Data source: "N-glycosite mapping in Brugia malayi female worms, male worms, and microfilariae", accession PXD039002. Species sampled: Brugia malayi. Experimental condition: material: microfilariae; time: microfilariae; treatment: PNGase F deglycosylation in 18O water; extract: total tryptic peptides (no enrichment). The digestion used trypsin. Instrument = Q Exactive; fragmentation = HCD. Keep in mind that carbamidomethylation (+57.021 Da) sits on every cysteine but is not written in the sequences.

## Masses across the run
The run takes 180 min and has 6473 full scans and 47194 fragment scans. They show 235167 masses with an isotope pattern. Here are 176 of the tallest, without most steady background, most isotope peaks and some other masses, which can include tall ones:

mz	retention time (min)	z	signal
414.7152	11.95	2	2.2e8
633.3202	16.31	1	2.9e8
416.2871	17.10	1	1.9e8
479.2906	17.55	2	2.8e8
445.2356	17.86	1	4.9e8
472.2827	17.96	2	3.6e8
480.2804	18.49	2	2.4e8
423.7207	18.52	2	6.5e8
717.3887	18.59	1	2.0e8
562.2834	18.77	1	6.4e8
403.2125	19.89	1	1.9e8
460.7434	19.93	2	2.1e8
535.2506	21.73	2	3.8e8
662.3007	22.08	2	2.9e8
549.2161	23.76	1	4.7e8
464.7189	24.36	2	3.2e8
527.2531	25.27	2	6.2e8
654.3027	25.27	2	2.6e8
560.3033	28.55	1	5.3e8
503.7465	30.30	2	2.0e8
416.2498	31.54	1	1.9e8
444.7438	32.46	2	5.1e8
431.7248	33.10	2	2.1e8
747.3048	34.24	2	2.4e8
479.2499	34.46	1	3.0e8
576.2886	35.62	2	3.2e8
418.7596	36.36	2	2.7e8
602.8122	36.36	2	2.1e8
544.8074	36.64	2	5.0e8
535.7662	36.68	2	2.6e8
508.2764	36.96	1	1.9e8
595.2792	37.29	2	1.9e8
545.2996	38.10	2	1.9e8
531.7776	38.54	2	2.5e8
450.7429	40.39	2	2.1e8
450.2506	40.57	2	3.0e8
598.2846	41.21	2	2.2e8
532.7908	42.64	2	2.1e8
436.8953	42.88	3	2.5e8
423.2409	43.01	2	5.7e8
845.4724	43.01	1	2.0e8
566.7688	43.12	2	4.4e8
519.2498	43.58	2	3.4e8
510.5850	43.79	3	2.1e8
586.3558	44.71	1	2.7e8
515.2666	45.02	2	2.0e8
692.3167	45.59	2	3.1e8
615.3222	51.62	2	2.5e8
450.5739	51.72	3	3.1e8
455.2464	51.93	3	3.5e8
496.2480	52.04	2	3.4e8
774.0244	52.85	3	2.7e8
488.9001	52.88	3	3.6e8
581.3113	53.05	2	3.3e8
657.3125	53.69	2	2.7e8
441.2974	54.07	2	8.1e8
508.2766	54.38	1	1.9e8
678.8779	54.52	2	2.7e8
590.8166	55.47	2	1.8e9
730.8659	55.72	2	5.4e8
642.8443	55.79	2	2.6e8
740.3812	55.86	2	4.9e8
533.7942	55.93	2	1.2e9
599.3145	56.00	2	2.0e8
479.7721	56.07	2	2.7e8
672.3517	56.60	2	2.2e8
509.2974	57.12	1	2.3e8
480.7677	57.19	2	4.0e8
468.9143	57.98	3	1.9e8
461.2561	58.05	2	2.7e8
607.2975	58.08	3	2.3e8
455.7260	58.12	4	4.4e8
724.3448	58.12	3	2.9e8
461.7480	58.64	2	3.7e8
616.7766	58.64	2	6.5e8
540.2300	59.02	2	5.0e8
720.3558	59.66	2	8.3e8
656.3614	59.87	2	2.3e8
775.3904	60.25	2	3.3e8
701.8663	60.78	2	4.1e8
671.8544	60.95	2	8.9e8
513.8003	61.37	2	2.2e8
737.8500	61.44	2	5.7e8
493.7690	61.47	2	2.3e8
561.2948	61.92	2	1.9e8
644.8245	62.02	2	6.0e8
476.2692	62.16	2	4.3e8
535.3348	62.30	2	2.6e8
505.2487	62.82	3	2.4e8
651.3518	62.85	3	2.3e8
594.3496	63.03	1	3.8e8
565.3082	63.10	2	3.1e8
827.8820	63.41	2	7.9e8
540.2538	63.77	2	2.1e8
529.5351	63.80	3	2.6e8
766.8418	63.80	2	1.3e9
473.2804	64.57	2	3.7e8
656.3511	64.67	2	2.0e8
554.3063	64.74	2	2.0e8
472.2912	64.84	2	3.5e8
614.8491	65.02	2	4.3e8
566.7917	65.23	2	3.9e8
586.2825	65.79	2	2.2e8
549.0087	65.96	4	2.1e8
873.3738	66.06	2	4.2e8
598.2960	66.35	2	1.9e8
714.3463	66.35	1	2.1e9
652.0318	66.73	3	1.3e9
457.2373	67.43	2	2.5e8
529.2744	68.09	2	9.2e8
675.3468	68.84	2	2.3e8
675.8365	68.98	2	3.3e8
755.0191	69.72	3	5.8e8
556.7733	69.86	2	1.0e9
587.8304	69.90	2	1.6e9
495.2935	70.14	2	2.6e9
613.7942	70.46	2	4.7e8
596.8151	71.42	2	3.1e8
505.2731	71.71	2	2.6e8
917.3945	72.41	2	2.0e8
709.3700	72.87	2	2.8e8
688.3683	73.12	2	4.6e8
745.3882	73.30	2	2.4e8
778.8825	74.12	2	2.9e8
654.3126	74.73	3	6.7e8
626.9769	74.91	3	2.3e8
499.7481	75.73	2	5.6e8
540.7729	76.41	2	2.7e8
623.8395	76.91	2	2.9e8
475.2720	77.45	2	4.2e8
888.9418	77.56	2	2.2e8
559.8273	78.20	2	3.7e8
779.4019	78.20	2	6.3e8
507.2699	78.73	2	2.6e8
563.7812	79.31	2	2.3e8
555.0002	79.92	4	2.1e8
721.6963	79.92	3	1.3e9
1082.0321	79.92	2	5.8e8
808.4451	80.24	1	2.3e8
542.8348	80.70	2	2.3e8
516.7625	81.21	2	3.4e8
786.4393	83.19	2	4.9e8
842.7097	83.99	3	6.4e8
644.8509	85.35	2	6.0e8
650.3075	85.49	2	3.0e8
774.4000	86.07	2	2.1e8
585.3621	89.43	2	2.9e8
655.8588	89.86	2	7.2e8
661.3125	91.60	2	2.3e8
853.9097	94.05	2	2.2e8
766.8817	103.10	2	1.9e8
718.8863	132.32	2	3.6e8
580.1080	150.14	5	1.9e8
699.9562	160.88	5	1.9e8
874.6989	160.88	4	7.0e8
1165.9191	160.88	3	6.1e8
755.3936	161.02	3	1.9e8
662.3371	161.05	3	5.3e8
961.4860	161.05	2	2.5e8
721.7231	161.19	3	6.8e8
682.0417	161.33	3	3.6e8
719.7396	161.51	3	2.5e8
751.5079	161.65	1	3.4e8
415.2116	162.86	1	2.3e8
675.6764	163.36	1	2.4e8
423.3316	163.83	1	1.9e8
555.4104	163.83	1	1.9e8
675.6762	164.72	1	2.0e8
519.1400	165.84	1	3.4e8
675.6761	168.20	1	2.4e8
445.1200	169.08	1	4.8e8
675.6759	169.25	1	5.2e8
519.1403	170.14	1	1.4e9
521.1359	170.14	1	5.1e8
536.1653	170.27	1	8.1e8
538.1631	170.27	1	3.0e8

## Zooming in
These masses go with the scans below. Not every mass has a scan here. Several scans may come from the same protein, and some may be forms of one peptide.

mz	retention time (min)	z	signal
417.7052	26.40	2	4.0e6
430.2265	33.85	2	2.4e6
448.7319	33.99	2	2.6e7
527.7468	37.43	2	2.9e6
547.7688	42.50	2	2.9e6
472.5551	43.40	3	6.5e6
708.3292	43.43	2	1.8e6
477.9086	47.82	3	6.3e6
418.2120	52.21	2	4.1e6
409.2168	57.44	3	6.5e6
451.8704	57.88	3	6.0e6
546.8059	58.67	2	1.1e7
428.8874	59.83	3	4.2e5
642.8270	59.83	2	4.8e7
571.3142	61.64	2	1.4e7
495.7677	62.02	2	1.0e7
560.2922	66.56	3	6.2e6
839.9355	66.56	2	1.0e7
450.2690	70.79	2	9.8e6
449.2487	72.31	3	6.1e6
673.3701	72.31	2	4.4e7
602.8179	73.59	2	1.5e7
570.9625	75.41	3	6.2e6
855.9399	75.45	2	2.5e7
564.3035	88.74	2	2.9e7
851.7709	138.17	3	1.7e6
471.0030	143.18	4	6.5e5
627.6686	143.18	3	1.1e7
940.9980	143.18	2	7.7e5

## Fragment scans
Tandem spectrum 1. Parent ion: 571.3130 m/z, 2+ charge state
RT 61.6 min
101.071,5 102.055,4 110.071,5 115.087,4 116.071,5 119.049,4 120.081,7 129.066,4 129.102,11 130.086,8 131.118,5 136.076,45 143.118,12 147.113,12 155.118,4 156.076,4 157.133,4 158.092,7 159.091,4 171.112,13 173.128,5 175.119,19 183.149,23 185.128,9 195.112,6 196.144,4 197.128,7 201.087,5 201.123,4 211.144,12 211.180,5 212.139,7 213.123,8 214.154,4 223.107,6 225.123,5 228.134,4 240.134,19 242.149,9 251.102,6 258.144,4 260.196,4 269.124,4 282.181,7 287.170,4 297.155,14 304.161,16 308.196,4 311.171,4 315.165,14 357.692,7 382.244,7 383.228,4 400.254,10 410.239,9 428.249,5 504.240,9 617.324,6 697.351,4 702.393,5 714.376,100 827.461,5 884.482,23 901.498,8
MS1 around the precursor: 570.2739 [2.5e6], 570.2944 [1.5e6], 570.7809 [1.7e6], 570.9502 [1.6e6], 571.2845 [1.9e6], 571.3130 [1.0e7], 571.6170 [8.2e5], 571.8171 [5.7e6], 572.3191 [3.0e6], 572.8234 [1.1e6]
First choice: GSIGLPIAEER - almost certain
Source protein: Bm5991 (Bm5991, A0A0H5S752)
Annotation: 175.119 = y1; 304.161 = y2; 504.240 = y4; 617.324 = y5; 714.376 = y6; 357.692 = y6++; 827.461 = y7; 884.482 = y8; 258.144 = b3; 315.165 = b4; 428.249 = b5; 158.092 = y1-NH3; 697.351 = y6-NH3; 240.134 = b3-H2O; 297.155 = b4-H2O; 410.239 = b5-H2O; 287.170 = a4; 400.254 = a5; 143.118 = int. IG-CO; 157.133 = int. IA-CO; 171.112 = int. IG; 173.128 = int. SI-CO; 183.149 = int. LP-CO; 185.128 = int. IA; 201.087 = int. AE; 201.123 = int. SI; 211.144 = int. LP; 282.181 = int. PIA; 102.055 = E immonium

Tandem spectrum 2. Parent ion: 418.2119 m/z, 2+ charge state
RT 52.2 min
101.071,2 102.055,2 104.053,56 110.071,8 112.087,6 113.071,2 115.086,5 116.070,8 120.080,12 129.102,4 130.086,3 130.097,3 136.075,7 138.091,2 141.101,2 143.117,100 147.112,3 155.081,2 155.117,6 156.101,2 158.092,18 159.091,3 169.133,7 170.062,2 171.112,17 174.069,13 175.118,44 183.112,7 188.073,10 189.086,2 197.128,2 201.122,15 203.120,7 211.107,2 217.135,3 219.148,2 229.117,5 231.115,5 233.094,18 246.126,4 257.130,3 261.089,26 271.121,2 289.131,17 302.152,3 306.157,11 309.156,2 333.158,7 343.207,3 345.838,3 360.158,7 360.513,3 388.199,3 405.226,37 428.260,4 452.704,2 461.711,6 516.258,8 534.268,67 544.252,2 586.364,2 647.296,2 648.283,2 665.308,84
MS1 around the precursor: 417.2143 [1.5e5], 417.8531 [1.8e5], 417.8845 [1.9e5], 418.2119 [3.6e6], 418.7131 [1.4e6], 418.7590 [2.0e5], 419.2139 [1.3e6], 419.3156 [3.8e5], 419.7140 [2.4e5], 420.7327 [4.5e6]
First choice: GLMEVMR - almost certain
Source protein: BMA-CCT-6, isoform a (bma-cct-6, A0A0K0IYN9)
Annotation: 175.118 = y1; 306.157 = y2; 405.226 = y3; 534.268 = y4; 665.308 = y5; 333.158 = y5++; 171.112 = b2; 302.152 = b3; 158.092 = y1-NH3; 289.131 = y2-NH3; 388.199 = y3-NH3; 516.258 = y4-H2O; 647.296 = y5-H2O; 648.283 = y5-NH3; 143.117 = a2; 201.122 = int. EV-CO; 203.120 = int. VM-CO; 211.107 = int. EV-H2O; 229.117 = int. EV; 231.115 = int. VM; 233.094 = int. ME-CO; 261.089 = int. ME; 360.158 = int. MEV; 102.055 = E immonium; 104.053 = M immonium; 112.087 = R-NH3 immonium

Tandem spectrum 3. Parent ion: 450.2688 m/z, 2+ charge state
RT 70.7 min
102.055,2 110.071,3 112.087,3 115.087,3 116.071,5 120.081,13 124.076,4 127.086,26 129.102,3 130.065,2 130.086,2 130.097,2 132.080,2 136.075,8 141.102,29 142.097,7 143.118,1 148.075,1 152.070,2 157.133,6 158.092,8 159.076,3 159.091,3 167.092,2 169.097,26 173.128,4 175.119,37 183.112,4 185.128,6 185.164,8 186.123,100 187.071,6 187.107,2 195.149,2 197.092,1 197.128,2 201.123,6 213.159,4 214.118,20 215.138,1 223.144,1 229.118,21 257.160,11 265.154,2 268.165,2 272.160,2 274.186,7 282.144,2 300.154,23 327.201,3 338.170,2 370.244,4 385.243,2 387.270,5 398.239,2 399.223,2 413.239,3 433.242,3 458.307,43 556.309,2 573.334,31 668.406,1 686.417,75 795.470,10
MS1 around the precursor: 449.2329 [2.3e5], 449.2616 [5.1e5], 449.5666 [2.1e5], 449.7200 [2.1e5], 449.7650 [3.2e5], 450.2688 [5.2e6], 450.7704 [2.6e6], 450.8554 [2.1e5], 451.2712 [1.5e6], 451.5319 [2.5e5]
First choice: NVLDALVR - almost certain
Source protein: Mitochondrial 2-oxoglutarate/malate carrier protein (bma-misc-1, A0A0H5SJP7)
Annotation: 175.119 = y1; 274.186 = y2; 387.270 = y3; 458.307 = y4; 573.334 = y5; 686.417 = y6; 214.118 = b2; 327.201 = b3; 158.092 = y1-NH3; 257.160 = y2-NH3; 370.244 = y3-NH3; 556.309 = y5-NH3; 668.406 = y6-H2O; 197.092 = b2-NH3; 186.123 = a2; 157.133 = int. AL-CO; 159.076 = int. DA-CO; 185.128 = int. AL; 185.164 = int. VL-CO; 187.071 = int. DA; 201.123 = int. LD-CO; 213.159 = int. VL; 229.118 = int. LD; 300.154 = int. LDA; 399.223 = int. VLDA; 413.239 = int. LDAL; 112.087 = R-NH3 immonium

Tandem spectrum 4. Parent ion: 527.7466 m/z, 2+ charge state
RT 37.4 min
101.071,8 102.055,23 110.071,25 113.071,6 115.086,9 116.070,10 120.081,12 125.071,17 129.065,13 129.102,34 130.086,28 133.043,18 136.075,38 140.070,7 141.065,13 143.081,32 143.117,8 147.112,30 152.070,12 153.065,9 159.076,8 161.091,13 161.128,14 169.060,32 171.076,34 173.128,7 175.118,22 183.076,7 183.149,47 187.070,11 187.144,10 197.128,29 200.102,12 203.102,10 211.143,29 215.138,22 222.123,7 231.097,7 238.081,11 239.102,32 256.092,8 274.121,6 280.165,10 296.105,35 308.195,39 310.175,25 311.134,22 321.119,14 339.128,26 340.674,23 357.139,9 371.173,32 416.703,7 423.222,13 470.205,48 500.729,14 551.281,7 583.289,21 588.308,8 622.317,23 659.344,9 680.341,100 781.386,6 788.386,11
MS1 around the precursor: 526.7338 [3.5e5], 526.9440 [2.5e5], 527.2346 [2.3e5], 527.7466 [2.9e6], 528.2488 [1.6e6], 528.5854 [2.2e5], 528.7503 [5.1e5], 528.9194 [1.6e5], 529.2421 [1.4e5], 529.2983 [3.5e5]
First choice: EGSTPLCYK - almost certain
Source protein: Bm4821, isoform a (Bm4821, A0A0H5SNP7)
Annotation: 147.112 = y1; 310.175 = y2; 470.205 = y3; 583.289 = y4; 680.341 = y5; 340.674 = y5++; 781.386 = y6; 187.070 = b2; 129.102 = y1-H2O; 130.086 = y1-NH3; 169.060 = b2-H2O; 256.092 = b3-H2O; 357.139 = b4-H2O; 102.055 = a1; 159.076 = a2; 371.173 = int. PLC; 133.043 = C(cam) immonium; 136.075 = Y immonium

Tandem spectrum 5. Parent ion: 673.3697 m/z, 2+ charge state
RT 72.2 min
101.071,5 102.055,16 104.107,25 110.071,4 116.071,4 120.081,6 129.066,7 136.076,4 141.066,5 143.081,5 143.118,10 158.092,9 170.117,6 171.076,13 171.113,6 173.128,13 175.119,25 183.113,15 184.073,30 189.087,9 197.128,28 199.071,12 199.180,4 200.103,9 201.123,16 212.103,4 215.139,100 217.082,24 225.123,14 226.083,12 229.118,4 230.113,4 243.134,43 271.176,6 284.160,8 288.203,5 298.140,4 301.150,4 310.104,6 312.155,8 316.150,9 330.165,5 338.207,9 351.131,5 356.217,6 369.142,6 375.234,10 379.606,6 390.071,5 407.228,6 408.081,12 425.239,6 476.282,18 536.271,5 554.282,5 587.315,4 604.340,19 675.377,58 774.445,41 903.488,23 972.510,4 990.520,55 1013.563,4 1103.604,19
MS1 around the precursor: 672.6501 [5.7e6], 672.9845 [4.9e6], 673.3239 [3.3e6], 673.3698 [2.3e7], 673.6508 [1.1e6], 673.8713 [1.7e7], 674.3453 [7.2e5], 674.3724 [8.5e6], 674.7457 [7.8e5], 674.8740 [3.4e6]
First choice: ELLSEVAQTSLR - almost certain
Source protein: BMA-CCT-6, isoform a (bma-cct-6, A0A0K0IYN9)
Annotation: 175.119 = y1; 288.203 = y2; 375.234 = y3; 476.282 = y4; 604.340 = y5; 675.377 = y6; 774.445 = y7; 903.488 = y8; 990.520 = y9; 1103.604 = y10; 243.134 = b2; 356.217 = b3; 158.092 = y1-NH3; 271.176 = y2-NH3; 587.315 = y5-NH3; 972.510 = y9-H2O; 225.123 = b2-H2O; 338.207 = b3-H2O; 425.239 = b4-H2O; 554.282 = b5-H2O; 102.055 = a1; 215.139 = a2; 143.118 = int. VA-CO; 171.076 = int. TS-H2O; 171.113 = int. VA; 173.128 = int. LS-CO; 183.113 = int. LS-H2O; 189.087 = int. TS; 199.071 = int. SE-H2O; 200.103 = int. AQ; 201.123 = int. LS; 212.103 = int. QT-H2O; 217.082 = int. SE; 229.118 = int. EV; 230.113 = int. QT; 298.140 = int. SEV-H2O; 301.150 = int. AQT; 312.155 = int. LSE-H2O; 316.150 = int. SEV; 330.165 = int. LSE; 101.071 = Q immonium

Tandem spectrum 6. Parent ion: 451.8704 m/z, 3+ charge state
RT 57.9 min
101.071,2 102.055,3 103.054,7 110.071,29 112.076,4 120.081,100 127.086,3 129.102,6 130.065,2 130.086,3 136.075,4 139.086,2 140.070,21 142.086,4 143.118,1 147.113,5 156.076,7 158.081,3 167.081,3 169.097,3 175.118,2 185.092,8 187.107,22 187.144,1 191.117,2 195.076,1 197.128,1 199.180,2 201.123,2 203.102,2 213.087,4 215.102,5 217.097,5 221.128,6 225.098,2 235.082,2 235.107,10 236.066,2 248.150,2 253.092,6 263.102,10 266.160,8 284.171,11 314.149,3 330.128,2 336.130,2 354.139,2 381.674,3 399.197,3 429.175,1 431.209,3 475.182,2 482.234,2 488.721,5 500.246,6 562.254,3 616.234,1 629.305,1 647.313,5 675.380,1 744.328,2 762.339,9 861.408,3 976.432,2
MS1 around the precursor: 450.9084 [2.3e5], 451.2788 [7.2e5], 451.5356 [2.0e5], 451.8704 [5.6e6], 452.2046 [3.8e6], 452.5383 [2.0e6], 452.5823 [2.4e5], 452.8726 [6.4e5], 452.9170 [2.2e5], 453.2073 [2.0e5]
First choice: ETFDVDFTDHK - almost certain
Source protein: Bm5991 (Bm5991, A0A0H5S752)
Annotation: 147.113 = y1; 284.171 = y2; 399.197 = y3; 500.246 = y4; 647.313 = y5; 762.339 = y6; 381.674 = y6++; 861.408 = y7; 431.209 = y7++; 976.432 = y8; 488.721 = y8++; 562.254 = y9++; 129.102 = y1-H2O; 130.086 = y1-NH3; 266.160 = y2-H2O; 482.234 = y4-H2O; 629.305 = y5-H2O; 744.328 = y6-H2O; 213.087 = b2-H2O; 475.182 = b4-H2O; 102.055 = a1; 203.102 = a2; 187.107 = int. DV-CO; 215.102 = int. DV; 225.098 = int. DH-CO; 235.107 = int. FD-CO; 253.092 = int. DH; 263.102 = int. FD; 330.128 = int. DVD; 336.130 = int. TDH-H2O; 354.139 = int. TDH; 110.071 = H immonium; 120.081 = F immonium

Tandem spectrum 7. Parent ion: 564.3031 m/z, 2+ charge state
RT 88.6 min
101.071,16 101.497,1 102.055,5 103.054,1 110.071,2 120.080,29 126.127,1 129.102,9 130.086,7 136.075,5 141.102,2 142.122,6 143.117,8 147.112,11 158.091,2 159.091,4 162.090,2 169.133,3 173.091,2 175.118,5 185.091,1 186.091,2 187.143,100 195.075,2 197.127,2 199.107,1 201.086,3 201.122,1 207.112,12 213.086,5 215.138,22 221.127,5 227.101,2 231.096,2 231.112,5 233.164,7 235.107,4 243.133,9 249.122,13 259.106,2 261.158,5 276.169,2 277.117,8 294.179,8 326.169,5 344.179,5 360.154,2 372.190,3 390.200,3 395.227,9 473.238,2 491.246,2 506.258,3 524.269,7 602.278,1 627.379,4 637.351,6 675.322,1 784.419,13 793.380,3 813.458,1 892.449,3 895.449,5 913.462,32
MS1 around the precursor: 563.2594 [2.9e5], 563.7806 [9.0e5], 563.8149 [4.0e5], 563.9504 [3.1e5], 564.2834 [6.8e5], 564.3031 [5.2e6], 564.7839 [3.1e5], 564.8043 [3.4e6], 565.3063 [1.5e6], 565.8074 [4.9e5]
First choice: TLEFLETFK - almost certain
Source protein: BMA-CCT-6, isoform a (bma-cct-6, A0A0K0IYN9)
Annotation: 147.112 = y1; 294.179 = y2; 395.227 = y3; 524.269 = y4; 637.351 = y5; 784.419 = y6; 913.462 = y7; 215.138 = b2; 344.179 = b3; 491.246 = b4; 129.102 = y1-H2O; 130.086 = y1-NH3; 276.169 = y2-H2O; 506.258 = y4-H2O; 895.449 = y7-H2O; 197.127 = b2-H2O; 326.169 = b3-H2O; 473.238 = b4-H2O; 187.143 = a2; 213.086 = int. ET-H2O; 221.127 = int. TF-CO; 231.096 = int. ET; 231.112 = int. TF-H2O; 233.164 = int. FL-CO; 243.133 = int. LE; 249.122 = int. TF; 259.106 = int. EF-H2O; 261.158 = int. FL; 277.117 = int. EF; 372.190 = int. LEF-H2O; 390.200 = int. LEF; 102.055 = E immonium; 120.080 = F immonium

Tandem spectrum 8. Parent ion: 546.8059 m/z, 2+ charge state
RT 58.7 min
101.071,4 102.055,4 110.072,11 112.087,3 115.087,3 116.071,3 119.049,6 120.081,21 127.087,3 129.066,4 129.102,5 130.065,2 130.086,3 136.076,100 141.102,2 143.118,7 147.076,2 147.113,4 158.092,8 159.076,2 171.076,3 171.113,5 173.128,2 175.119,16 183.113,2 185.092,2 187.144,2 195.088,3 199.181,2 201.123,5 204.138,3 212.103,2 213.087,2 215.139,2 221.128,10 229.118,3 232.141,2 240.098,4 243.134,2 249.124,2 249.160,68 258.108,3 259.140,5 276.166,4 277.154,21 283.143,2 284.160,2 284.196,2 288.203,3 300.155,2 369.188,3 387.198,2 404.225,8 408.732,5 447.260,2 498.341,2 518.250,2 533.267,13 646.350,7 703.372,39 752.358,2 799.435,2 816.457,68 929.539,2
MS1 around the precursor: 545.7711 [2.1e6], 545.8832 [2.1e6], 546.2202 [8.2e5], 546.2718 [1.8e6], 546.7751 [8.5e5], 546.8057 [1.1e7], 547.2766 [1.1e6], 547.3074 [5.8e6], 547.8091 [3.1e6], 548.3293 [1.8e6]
First choice: YILGIEQTR - almost certain
Source protein: Mitochondrial 2-oxoglutarate/malate carrier protein (bma-misc-1, A0A0H5SJP7)
Annotation: 175.119 = y1; 276.166 = y2; 404.225 = y3; 533.267 = y4; 646.350 = y5; 703.372 = y6; 816.457 = y7; 408.732 = y7++; 929.539 = y8; 277.154 = b2; 447.260 = b4; 158.092 = y1-NH3; 387.198 = y3-NH3; 799.435 = b7-H2O; 249.160 = a2; 143.118 = int. LG-CO; 171.113 = int. LG; 215.139 = int. IE-CO; 240.098 = int. EQ-H2O; 243.134 = int. IE; 258.108 = int. EQ; 284.196 = int. ILG; 300.155 = int. GIE; 101.071 = Q immonium; 102.055 = E immonium; 112.087 = R-NH3 immonium; 136.076 = Y immonium

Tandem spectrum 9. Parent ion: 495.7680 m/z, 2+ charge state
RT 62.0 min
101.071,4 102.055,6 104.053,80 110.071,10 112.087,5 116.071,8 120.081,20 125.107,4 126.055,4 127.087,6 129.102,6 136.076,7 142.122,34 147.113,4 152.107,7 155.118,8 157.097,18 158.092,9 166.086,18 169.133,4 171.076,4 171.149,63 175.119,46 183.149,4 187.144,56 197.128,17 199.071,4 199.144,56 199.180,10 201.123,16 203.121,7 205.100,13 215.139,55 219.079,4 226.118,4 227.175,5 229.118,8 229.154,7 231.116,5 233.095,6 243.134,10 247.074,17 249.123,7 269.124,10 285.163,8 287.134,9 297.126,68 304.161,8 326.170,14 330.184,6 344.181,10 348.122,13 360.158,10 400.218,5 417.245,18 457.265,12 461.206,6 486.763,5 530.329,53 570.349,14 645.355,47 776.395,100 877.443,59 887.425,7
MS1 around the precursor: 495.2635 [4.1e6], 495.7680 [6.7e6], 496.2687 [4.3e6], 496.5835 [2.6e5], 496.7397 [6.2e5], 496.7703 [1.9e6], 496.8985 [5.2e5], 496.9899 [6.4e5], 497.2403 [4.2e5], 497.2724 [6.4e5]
First choice: ITMDIIER - almost certain
Source protein: Bm5991 (Bm5991, A0A0H5S752)
Annotation: 175.119 = y1; 304.161 = y2; 417.245 = y3; 530.329 = y4; 645.355 = y5; 776.395 = y6; 877.443 = y7; 215.139 = b2; 461.206 = b4; 158.092 = y1-NH3; 287.134 = y2-NH3; 400.218 = y3-NH3; 197.128 = b2-H2O; 187.144 = a2; 486.763 = prec-H2O++; 199.180 = int. II-CO; 201.123 = int. DI-CO; 205.100 = int. TM-CO; 219.079 = int. MD-CO; 227.175 = int. II; 229.118 = int. DI; 233.095 = int. TM; 243.134 = int. IE; 247.074 = int. MD; 348.122 = int. TMD; 360.158 = int. MDI; 102.055 = E immonium; 104.053 = M immonium; 112.087 = R-NH3 immonium

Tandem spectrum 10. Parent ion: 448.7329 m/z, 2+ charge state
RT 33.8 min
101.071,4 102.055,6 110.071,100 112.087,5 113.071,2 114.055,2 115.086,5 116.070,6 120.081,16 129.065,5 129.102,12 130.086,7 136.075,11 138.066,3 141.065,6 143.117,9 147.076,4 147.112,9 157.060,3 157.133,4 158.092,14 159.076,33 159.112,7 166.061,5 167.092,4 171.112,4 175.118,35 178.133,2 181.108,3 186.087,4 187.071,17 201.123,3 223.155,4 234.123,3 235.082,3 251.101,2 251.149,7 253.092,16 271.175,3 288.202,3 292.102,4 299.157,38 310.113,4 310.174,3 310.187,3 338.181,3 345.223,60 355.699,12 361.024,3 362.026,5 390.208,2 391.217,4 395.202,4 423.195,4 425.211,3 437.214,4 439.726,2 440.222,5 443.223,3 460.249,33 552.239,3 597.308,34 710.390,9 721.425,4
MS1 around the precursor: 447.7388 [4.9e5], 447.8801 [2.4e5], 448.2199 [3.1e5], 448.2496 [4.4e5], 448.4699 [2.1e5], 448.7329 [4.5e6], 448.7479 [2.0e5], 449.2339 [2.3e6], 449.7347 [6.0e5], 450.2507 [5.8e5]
First choice: DALHDGLR - almost certain
Source protein: BMA-CCT-6, isoform a (bma-cct-6, A0A0K0IYN9)
Annotation: 175.118 = y1; 288.202 = y2; 345.223 = y3; 460.249 = y4; 597.308 = y5; 299.157 = y5++; 710.390 = y6; 355.699 = y6++; 391.217 = y7++; 187.071 = b2; 437.214 = b4; 552.239 = b5; 158.092 = y1-NH3; 271.175 = y2-NH3; 443.223 = y4-NH3; 159.076 = a2; 439.726 = prec-H2O++; 440.222 = prec-NH3++; 143.117 = int. GL-CO; 171.112 = int. GL; 223.155 = int. LH-CO; 251.149 = int. LH; 253.092 = int. HD; 310.113 = int. HDG; 423.195 = int. LHDG; 110.071 = H immonium; 112.087 = R-NH3 immonium

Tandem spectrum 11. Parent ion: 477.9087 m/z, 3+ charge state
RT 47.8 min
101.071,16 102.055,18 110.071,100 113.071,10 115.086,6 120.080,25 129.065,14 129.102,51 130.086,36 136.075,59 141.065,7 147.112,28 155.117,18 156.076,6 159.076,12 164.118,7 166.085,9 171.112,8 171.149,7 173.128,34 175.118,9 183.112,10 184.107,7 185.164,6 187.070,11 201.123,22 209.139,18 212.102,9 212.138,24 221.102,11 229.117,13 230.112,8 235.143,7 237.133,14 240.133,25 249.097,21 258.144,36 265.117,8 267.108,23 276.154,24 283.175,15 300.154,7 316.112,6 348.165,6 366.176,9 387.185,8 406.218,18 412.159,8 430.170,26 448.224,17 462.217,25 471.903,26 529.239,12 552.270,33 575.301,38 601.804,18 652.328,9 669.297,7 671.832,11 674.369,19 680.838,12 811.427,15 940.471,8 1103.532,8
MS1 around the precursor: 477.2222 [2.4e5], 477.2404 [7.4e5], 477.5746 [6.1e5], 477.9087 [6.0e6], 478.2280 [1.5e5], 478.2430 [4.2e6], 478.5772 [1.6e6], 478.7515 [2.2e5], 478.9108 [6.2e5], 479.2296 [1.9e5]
First choice: AGTVYEHVLGEEK - almost certain
Source protein: BMA-CCT-6, isoform a (bma-cct-6, A0A0K0IYN9)
Annotation: 147.112 = y1; 276.154 = y2; 462.217 = y4; 575.301 = y5; 674.369 = y6; 811.427 = y7; 406.218 = y7++; 940.471 = y8; 1103.532 = y9; 552.270 = y9++; 601.804 = y10++; 652.328 = y11++; 680.838 = y12++; 129.065 = b2; 230.112 = b3; 129.102 = y1-H2O; 130.086 = y1-NH3; 258.144 = y2-H2O; 387.185 = y3-H2O; 671.832 = y12-H2O++; 212.102 = b3-H2O; 101.071 = a2; 471.903 = prec-H2O+++; 141.065 = int. GT-H2O; 159.076 = int. GT; 171.112 = int. LG; 173.128 = int. TV-CO; 183.112 = int. TV-H2O; 187.070 = int. GE; 201.123 = int. TV; 209.139 = int. HV-CO; 237.133 = int. HV; 249.097 = int. EH-H2O; 267.108 = int. EH; 300.154 = int. LGE; 316.112 = int. GEE; 348.165 = int. EHV-H2O; 366.176 = int. EHV; 412.159 = int. YEH-H2O; 430.170 = int. YEH; 529.239 = int. VYEH; 102.055 = E immonium; 110.071 = H immonium; 136.075 = Y immonium

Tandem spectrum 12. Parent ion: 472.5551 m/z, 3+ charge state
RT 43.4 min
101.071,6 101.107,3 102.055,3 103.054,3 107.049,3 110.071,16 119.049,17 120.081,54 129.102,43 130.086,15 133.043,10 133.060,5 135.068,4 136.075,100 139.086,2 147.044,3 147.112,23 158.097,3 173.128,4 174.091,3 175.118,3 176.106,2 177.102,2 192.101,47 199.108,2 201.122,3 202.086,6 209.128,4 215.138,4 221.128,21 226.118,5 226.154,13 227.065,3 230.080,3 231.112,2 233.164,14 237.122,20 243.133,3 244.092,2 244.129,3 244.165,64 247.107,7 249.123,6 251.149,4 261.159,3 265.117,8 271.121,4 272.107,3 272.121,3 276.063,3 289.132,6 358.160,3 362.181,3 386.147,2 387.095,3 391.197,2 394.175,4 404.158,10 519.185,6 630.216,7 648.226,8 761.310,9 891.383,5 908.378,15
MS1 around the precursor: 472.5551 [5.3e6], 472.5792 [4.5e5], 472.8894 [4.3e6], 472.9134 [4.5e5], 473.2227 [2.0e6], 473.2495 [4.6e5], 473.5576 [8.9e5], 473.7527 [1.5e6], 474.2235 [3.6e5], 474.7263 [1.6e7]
First choice: YTFIEDCKDPK - highly likely
Source protein: BMA-CCT-6, isoform a (bma-cct-6, A0A0K0IYN9)
Annotation: 147.112 = y1; 244.165 = y2; 891.383 = y7; 265.117 = b2; 129.102 = y1-H2O; 130.086 = y1-NH3; 226.154 = y2-H2O; 247.107 = b2-H2O; 394.175 = b3-H2O; 237.122 = a2; 215.138 = int. IE-CO; 221.128 = int. TF-CO; 231.112 = int. TF-H2O; 233.164 = int. FI-CO; 243.133 = int. IE; 244.129 = int. KD; 249.123 = int. TF; 261.159 = int. FI; 276.063 = int. DC; 289.132 = int. CK; 358.160 = int. IED; 404.158 = int. DCK; 519.185 = int. DCKD; 101.107 = K immonium; 102.055 = E immonium; 120.081 = F immonium; 133.043 = C(cam) immonium; 136.075 = Y immonium

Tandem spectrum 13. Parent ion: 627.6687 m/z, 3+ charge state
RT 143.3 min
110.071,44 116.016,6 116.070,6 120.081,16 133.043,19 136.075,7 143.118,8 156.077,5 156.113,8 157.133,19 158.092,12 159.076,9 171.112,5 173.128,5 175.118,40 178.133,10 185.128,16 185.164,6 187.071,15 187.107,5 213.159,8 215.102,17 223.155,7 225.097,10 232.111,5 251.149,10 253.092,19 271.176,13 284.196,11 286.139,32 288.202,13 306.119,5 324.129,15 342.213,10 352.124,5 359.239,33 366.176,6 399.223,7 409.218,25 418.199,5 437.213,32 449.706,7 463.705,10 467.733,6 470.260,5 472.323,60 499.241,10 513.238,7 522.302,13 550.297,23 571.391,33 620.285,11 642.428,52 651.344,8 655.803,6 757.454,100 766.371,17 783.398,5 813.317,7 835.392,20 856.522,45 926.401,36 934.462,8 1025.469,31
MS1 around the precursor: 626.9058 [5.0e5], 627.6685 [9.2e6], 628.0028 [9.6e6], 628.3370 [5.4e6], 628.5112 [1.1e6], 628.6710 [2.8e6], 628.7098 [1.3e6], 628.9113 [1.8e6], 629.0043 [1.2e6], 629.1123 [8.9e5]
First choice: LADHITDCVVDAVLAIR - almost certain
Source protein: BMA-CCT-6, isoform a (bma-cct-6, A0A0K0IYN9)
Annotation: 175.118 = y1; 288.202 = y2; 359.239 = y3; 472.323 = y4; 571.391 = y5; 642.428 = y6; 757.454 = y7; 856.522 = y8; 185.128 = b2; 437.213 = b4; 550.297 = b5; 651.344 = b6; 766.371 = b7; 926.401 = b8; 463.705 = b8++; 1025.469 = b9; 513.238 = b9++; 620.285 = b11++; 655.803 = b12++; 158.092 = y1-NH3; 271.176 = y2-NH3; 342.213 = y3-NH3; 157.133 = a2; 409.218 = a4; 522.302 = a5; 143.118 = int. AV-CO; 159.076 = int. AD-CO; 171.112 = int. AV; 185.164 = int. VL-CO; 187.071 = int. AD; 187.107 = int. VD-CO; 213.159 = int. VL; 215.102 = int. VD; 223.155 = int. HI-CO; 225.097 = int. DH-CO; 251.149 = int. HI; 253.092 = int. DH; 284.196 = int. AVL; 286.139 = int. VDA; 324.129 = int. ADH; 366.176 = int. DHI; 399.223 = int. DAVL; 110.071 = H immonium; 133.043 = C(cam) immonium

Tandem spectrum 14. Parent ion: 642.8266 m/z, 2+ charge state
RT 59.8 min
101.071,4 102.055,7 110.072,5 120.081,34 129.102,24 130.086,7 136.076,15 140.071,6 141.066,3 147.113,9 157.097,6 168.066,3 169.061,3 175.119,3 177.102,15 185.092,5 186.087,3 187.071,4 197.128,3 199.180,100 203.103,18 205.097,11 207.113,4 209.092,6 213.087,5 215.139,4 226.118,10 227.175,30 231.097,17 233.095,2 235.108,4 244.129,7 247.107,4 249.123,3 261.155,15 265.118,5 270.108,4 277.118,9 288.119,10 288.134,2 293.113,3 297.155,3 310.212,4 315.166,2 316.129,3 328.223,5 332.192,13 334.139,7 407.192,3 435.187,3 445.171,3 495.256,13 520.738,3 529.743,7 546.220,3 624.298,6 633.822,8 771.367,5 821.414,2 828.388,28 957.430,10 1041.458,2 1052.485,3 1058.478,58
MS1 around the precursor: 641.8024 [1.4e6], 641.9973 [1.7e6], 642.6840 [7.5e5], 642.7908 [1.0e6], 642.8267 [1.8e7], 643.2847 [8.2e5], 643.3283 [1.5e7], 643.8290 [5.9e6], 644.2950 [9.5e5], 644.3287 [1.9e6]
First choice: LITEGFEYANK - almost certain
Source protein: BMA-CCT-6, isoform a (bma-cct-6, A0A0K0IYN9)
Annotation: 147.113 = y1; 261.155 = y2; 332.192 = y3; 495.256 = y4; 624.298 = y5; 771.367 = y6; 828.388 = y7; 957.430 = y8; 1058.478 = y9; 529.743 = y9++; 227.175 = b2; 328.223 = b3; 129.102 = y1-H2O; 130.086 = y1-NH3; 244.129 = y2-NH3; 315.166 = y3-NH3; 1041.458 = y9-NH3; 520.738 = y9-H2O++; 310.212 = b3-H2O; 199.180 = a2; 633.822 = prec-H2O++; 169.061 = int. EG-H2O; 177.102 = int. GF-CO; 186.087 = int. AN; 187.071 = int. EG; 197.128 = int. IT-H2O; 203.103 = int. TE-CO; 205.097 = int. GF; 207.113 = int. YA-CO; 213.087 = int. TE-H2O; 215.139 = int. IT; 231.097 = int. TE; 235.108 = int. YA; 249.123 = int. FE-CO; 265.118 = int. EY-CO; 270.108 = int. TEG-H2O; 277.118 = int. FE; 288.119 = int. TEG; 293.113 = int. EY; 316.129 = int. EGF-H2O; 334.139 = int. EGF; 435.187 = int. TEGF; 102.055 = E immonium; 120.081 = F immonium; 136.076 = Y immonium

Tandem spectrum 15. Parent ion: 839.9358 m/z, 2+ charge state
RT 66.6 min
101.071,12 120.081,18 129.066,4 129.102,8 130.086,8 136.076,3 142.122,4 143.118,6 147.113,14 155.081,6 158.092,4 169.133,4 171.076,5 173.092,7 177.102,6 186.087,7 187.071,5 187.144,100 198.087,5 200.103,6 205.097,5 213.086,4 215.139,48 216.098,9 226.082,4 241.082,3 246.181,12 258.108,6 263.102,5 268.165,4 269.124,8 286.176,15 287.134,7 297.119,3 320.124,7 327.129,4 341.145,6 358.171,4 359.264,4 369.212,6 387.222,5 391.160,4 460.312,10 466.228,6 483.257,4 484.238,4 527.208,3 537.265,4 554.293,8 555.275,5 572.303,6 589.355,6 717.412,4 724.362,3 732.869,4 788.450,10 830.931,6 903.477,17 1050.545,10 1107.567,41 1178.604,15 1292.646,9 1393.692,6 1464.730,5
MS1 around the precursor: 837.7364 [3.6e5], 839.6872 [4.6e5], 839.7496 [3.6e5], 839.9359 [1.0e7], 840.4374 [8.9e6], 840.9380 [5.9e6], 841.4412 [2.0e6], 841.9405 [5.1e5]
First choice: TLATNAGFDAQETIVK - almost certain
Source protein: BMA-CCT-6, isoform a (bma-cct-6, A0A0K0IYN9)
Annotation: 147.113 = y1; 246.181 = y2; 359.264 = y3; 460.312 = y4; 589.355 = y5; 717.412 = y6; 788.450 = y7; 903.477 = y8; 1050.545 = y9; 1107.567 = y10; 554.293 = y10++; 1178.604 = y11; 1292.646 = y12; 1393.692 = y13; 1464.730 = y14; 732.869 = y14++; 215.139 = b2; 286.176 = b3; 387.222 = b4; 572.303 = b6; 129.102 = y1-H2O; 130.086 = y1-NH3; 724.362 = y14-NH3++; 268.165 = b3-H2O; 369.212 = b4-H2O; 483.257 = b5-H2O; 484.238 = b5-NH3; 555.275 = b6-NH3; 187.144 = a2; 830.931 = prec-H2O++; 129.066 = int. AG; 155.081 = int. AT-H2O; 158.092 = int. NA-CO; 173.092 = int. AT; 177.102 = int. GF-CO; 186.087 = int. NA; 187.071 = int. DA; 198.087 = int. TN-H2O; 200.103 = int. AQ; 205.097 = int. GF; 216.098 = int. TN; 258.108 = int. QE; 263.102 = int. FD; 269.124 = int. ATN-H2O; 287.134 = int. ATN; 320.124 = int. GFD; 358.171 = int. ATNA; 391.160 = int. AGFD; 101.071 = Q immonium; 120.081 = F immonium

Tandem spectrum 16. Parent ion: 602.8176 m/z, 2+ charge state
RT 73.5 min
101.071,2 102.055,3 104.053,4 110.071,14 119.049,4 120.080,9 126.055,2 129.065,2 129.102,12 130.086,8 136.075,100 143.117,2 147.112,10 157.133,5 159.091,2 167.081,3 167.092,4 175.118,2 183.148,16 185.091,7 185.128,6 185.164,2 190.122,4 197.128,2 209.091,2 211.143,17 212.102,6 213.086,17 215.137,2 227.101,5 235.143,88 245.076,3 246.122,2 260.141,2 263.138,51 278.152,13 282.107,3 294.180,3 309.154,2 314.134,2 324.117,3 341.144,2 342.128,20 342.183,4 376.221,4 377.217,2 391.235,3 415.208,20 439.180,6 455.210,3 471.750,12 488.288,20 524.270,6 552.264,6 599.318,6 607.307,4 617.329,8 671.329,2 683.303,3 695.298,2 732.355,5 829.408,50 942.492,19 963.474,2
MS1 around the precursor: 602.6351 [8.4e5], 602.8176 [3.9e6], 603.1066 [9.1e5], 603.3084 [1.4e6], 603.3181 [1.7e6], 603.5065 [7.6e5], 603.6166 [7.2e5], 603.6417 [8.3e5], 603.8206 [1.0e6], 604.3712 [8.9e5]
First choice: YVLPDEPLMK - almost certain
Source protein: Bm5991 (Bm5991, A0A0H5S752)
Annotation: 147.112 = y1; 278.152 = y2; 391.235 = y3; 488.288 = y4; 617.329 = y5; 732.355 = y6; 829.408 = y7; 415.208 = y7++; 942.492 = y8; 471.750 = y8++; 263.138 = b2; 376.221 = b3; 129.102 = y1-H2O; 130.086 = y1-NH3; 260.141 = y2-H2O; 599.318 = y5-H2O; 235.143 = a2; 183.148 = int. LP-CO; 185.091 = int. PD-CO; 209.091 = int. EP-H2O; 211.143 = int. LP; 213.086 = int. PD; 227.101 = int. EP; 245.076 = int. DE; 324.117 = int. PDE-H2O; 342.128 = int. PDE; 342.183 = int. PLM; 439.180 = int. PDEP; 455.210 = int. LPDE; 552.264 = int. PDEPL; 683.303 = int. PDEPLM; 102.055 = E immonium; 104.053 = M immonium; 136.075 = Y immonium

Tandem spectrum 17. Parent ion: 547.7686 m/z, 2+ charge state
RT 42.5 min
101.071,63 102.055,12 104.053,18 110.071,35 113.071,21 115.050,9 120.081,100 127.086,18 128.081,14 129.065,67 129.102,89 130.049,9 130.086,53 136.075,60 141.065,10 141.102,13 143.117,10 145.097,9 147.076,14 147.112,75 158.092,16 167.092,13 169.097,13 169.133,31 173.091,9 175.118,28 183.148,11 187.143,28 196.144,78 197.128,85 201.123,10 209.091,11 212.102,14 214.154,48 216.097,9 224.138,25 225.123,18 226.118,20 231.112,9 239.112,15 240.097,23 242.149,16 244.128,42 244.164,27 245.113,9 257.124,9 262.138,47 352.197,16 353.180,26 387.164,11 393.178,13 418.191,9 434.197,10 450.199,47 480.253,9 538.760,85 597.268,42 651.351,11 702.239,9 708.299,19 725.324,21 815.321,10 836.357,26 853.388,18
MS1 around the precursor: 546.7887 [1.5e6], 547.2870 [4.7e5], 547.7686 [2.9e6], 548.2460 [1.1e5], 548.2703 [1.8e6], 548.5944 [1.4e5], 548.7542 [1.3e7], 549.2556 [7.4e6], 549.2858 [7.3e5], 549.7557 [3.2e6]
First choice: QIQQFGMDK - almost certain
Source protein: Bm5991 (Bm5991, A0A0H5S752)
Annotation: 147.112 = y1; 262.138 = y2; 393.178 = y3; 450.199 = y4; 597.268 = y5; 725.324 = y6; 853.388 = y7; 242.149 = b2; 129.102 = y1-H2O; 130.086 = y1-NH3; 244.128 = y2-H2O; 245.113 = y2-NH3; 708.299 = y6-NH3; 836.357 = y7-NH3; 418.191 = y7-H2O++; 224.138 = b2-H2O; 225.123 = b2-NH3; 352.197 = b3-H2O; 353.180 = b3-NH3; 480.253 = b4-H2O; 101.071 = a1; 214.154 = a2; 538.760 = prec-H2O++; 257.124 = int. QQ; 104.053 = M immonium; 120.081 = F immonium

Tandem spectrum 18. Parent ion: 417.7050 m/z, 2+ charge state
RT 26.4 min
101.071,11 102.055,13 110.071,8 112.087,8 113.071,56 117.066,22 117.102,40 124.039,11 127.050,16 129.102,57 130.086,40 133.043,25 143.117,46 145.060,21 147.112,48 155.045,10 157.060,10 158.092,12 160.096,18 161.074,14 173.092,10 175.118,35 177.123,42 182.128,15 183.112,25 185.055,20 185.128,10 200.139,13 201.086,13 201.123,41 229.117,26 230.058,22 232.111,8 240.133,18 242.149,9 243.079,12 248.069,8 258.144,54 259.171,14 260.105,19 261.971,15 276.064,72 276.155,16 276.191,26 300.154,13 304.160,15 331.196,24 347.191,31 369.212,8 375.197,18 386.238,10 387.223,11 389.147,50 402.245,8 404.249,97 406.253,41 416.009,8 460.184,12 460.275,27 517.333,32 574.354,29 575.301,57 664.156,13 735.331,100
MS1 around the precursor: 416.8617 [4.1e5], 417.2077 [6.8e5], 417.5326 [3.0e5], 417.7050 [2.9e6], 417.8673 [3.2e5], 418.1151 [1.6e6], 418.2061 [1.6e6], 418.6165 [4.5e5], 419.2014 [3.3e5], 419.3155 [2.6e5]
First choice: VCDLAEK - almost certain
Source protein: BMA-CCT-6, isoform a (bma-cct-6, A0A0K0IYN9)
Annotation: 147.112 = y1; 276.155 = y2; 347.191 = y3; 460.275 = y4; 575.301 = y5; 735.331 = y6; 260.105 = b2; 129.102 = y1-H2O; 130.086 = y1-NH3; 258.144 = y2-H2O; 232.111 = a2; 300.154 = int. DLA; 389.147 = int. CDL; 460.184 = int. CDLA; 102.055 = E immonium; 133.043 = C(cam) immonium

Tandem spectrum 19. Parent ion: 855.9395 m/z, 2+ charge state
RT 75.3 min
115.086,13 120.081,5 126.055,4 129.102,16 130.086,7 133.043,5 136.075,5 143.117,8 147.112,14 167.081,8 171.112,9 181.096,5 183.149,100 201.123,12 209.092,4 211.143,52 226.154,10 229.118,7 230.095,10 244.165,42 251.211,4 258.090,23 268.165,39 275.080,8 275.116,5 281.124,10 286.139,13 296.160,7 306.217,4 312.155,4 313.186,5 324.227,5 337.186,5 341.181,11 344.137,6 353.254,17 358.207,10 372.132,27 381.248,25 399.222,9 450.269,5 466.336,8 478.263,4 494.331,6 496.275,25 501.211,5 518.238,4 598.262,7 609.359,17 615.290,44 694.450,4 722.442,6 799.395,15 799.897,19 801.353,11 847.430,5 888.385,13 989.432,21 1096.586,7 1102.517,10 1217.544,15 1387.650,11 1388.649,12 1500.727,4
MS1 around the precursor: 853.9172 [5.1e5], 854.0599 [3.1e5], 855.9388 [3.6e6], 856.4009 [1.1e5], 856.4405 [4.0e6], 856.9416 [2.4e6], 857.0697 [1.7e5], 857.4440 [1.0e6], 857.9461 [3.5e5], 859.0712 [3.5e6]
First choice: IPIGLDITSGEPCNPK - almost certain
Source protein: BMA-CCT-6, isoform a (bma-cct-6, A0A0K0IYN9)
Annotation: 147.112 = y1; 244.165 = y2; 358.207 = y3; 518.238 = y4; 615.290 = y5; 801.353 = y7; 888.385 = y8; 989.432 = y9; 1102.517 = y10; 1217.544 = y11; 1387.650 = y13; 1500.727 = y14; 799.395 = y15++; 211.143 = b2; 324.227 = b3; 381.248 = b4; 494.331 = b5; 609.359 = b6; 722.442 = b7; 1096.586 = b11; 129.102 = y1-H2O; 130.086 = y1-NH3; 226.154 = y2-H2O; 341.181 = y3-NH3; 501.211 = y4-NH3; 598.262 = y5-NH3; 306.217 = b3-H2O; 183.149 = a2; 353.254 = a4; 466.336 = a5; 694.450 = a7; 847.430 = prec-NH3++; 143.117 = int. IG-CO; 171.112 = int. IG; 201.123 = int. LD-CO; 229.118 = int. LD; 230.095 = int. PC-CO; 258.090 = int. PC; 268.165 = int. PIG; 275.080 = int. CN; 286.139 = int. GLD; 372.132 = int. PCN; 399.222 = int. IGLD; 496.275 = int. PIGLD; 133.043 = C(cam) immonium; 799.897 = y15++ isotope; 1388.649 = y13 isotope

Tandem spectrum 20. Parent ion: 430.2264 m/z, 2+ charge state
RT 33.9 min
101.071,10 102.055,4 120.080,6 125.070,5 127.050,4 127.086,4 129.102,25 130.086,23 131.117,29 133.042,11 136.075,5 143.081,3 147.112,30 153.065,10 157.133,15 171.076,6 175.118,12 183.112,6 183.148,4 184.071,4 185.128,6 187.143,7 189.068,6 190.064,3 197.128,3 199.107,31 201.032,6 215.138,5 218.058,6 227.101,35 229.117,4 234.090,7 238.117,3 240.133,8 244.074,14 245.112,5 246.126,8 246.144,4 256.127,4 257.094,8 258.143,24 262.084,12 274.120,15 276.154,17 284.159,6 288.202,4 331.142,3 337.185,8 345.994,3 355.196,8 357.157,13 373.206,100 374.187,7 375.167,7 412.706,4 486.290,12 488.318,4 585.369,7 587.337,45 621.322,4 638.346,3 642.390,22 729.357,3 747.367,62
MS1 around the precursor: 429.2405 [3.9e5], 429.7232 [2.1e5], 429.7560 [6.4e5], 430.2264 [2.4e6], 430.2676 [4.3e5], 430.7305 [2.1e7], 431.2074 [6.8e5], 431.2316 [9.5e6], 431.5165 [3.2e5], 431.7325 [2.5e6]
First choice: GCGPTVLR - more likely than not
Source protein: Mitochondrial 2-oxoglutarate/malate carrier protein (bma-misc-1, A0A0H5SJP7), if the peptide is right
Annotation: 175.118 = y1; 288.202 = y2; 488.318 = y4; 585.369 = y5; 642.390 = y6; 218.058 = b2; 190.064 = a2; 133.042 = C(cam) immonium

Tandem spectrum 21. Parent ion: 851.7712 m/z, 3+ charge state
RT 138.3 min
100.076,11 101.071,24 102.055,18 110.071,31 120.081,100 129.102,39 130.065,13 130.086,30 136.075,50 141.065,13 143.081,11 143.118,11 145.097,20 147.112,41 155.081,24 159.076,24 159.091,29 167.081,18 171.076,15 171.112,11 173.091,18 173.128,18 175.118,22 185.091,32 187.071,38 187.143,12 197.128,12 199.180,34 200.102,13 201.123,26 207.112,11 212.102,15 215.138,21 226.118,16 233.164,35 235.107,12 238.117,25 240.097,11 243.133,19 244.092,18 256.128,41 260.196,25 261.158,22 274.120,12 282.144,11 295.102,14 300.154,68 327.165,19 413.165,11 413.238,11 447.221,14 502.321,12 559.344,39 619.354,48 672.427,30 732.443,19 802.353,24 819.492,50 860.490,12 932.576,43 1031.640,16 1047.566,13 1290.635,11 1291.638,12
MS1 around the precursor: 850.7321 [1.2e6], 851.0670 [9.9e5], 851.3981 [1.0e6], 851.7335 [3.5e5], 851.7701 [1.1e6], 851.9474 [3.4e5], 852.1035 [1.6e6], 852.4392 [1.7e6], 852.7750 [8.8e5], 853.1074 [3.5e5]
First choice: ATTAQDDVTGDGTTSTVLFIGELLK - highly likely
Source protein: BMA-CCT-6, isoform a (bma-cct-6, A0A0K0IYN9)
Annotation: 147.112 = y1; 260.196 = y2; 187.143 = y3++; 502.321 = y4; 559.344 = y5; 672.427 = y6; 819.492 = y7; 932.576 = y8; 1031.640 = y9; 173.091 = b2; 802.353 = b8; 129.102 = y1-H2O; 130.086 = y1-NH3; 155.081 = b2-H2O; 256.128 = b3-H2O; 327.165 = b4-H2O; 145.097 = a2; 282.144 = int. IGE-H2O; 300.154 = int. IGE; 413.238 = int. IGEL; 447.221 = int. FIGE; 101.071 = Q immonium; 102.055 = E immonium; 120.081 = F immonium

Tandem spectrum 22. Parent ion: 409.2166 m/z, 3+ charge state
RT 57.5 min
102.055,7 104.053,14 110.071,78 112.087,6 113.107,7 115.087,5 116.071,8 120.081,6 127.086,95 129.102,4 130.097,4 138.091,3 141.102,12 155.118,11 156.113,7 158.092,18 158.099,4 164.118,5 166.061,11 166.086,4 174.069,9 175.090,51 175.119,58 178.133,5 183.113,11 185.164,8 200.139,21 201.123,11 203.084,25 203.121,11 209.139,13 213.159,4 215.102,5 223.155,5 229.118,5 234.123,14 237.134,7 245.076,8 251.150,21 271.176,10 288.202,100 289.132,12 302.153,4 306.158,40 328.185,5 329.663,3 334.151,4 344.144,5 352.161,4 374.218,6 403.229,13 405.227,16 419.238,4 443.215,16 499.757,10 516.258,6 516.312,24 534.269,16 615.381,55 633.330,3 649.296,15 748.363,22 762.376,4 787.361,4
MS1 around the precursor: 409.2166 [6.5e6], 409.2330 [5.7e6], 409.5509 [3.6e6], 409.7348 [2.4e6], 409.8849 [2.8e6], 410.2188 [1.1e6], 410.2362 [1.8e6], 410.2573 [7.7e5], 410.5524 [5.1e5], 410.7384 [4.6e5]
First choice: NLLHVDEVMR - almost certain
Source protein: BMA-CCT-6, isoform a (bma-cct-6, A0A0K0IYN9)
Annotation: 175.119 = y1; 306.158 = y2; 405.227 = y3; 534.269 = y4; 649.296 = y5; 748.363 = y6; 443.215 = y7++; 499.757 = y8++; 158.092 = y1-NH3; 289.132 = y2-NH3; 516.258 = y4-H2O; 200.139 = a2; 344.144 = int. VDE; 352.161 = int. HVD; 102.055 = E immonium; 104.053 = M immonium; 110.071 = H immonium; 112.087 = R-NH3 immonium

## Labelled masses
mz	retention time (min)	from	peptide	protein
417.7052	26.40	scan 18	VCDLAEK	bma-cct-6
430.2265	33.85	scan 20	GCGPTVLR (uncertain)	bma-misc-1, if the peptide is right
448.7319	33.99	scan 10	DALHDGLR	bma-cct-6
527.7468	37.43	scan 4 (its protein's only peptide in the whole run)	EGSTPLCYK	Bm4821, isoform a (A0A0H5SNP7) (rests on one peptide)
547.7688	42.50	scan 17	QIQQFGMDK	Bm5991 (A0A0H5S752)
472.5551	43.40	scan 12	YTFIEDCKDPK	bma-cct-6
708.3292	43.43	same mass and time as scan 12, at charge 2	YTFIEDCKDPK	bma-cct-6
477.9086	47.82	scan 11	AGTVYEHVLGEEK	bma-cct-6
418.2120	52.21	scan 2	GLMEVMR	bma-cct-6
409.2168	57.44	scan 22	NLLHVDEVMR	bma-cct-6
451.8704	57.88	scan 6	ETFDVDFTDHK	Bm5991 (A0A0H5S752)
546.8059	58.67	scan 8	YILGIEQTR	bma-misc-1
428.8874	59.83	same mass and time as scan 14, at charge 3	LITEGFEYANK	bma-cct-6
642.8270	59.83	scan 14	LITEGFEYANK	bma-cct-6
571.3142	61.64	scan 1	GSIGLPIAEER	Bm5991 (A0A0H5S752)
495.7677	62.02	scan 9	ITMDIIER	Bm5991 (A0A0H5S752)
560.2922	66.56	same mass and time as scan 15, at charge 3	TLATNAGFDAQETIVK	bma-cct-6
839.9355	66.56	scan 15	TLATNAGFDAQETIVK	bma-cct-6
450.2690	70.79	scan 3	NVLDALVR	bma-misc-1
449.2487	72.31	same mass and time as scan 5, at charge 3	ELLSEVAQTSLR	bma-cct-6
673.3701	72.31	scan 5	ELLSEVAQTSLR	bma-cct-6
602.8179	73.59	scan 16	YVLPDEPLMK	Bm5991 (A0A0H5S752)
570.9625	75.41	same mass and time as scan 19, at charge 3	IPIGLDITSGEPCNPK	bma-cct-6
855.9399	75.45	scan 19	IPIGLDITSGEPCNPK	bma-cct-6
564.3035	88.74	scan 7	TLEFLETFK	bma-cct-6
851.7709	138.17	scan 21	ATTAQDDVTGDGTTSTVLFIGELLK	bma-cct-6
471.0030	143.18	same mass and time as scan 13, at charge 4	LADHITDCVVDAVLAIR	bma-cct-6
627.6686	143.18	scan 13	LADHITDCVVDAVLAIR	bma-cct-6
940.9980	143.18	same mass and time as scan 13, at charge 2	LADHITDCVVDAVLAIR	bma-cct-6

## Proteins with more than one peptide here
- Scans 1, 6, 9, 16 and 17: 5 peptides of Bm5991 (Bm5991, A0A0H5S752). These scans cover residues 6-16, 24-32, 44-54, 60-67 and 198-207 of its 320 residues.
- Scans 2, 5, 7, 10, 11, 12, 13, 14, 15, 18, 19, 21 and 22: 13 peptides of BMA-CCT-6, isoform a (bma-cct-6, A0A0K0IYN9). These scans cover residues 29-35, 80-104, 118-128, 130-138, 146-157, 164-180, 282-288, 354-377, 396-403, 457-472, 484-499 and 521-530 of its 540 residues.
- Scans 3 and 8: 2 peptides of Mitochondrial 2-oxoglutarate/malate carrier protein (bma-misc-1, A0A0H5SJP7). These scans cover residues 154-161 and 301-309 of its 312 residues. Scan 20 may belong here too.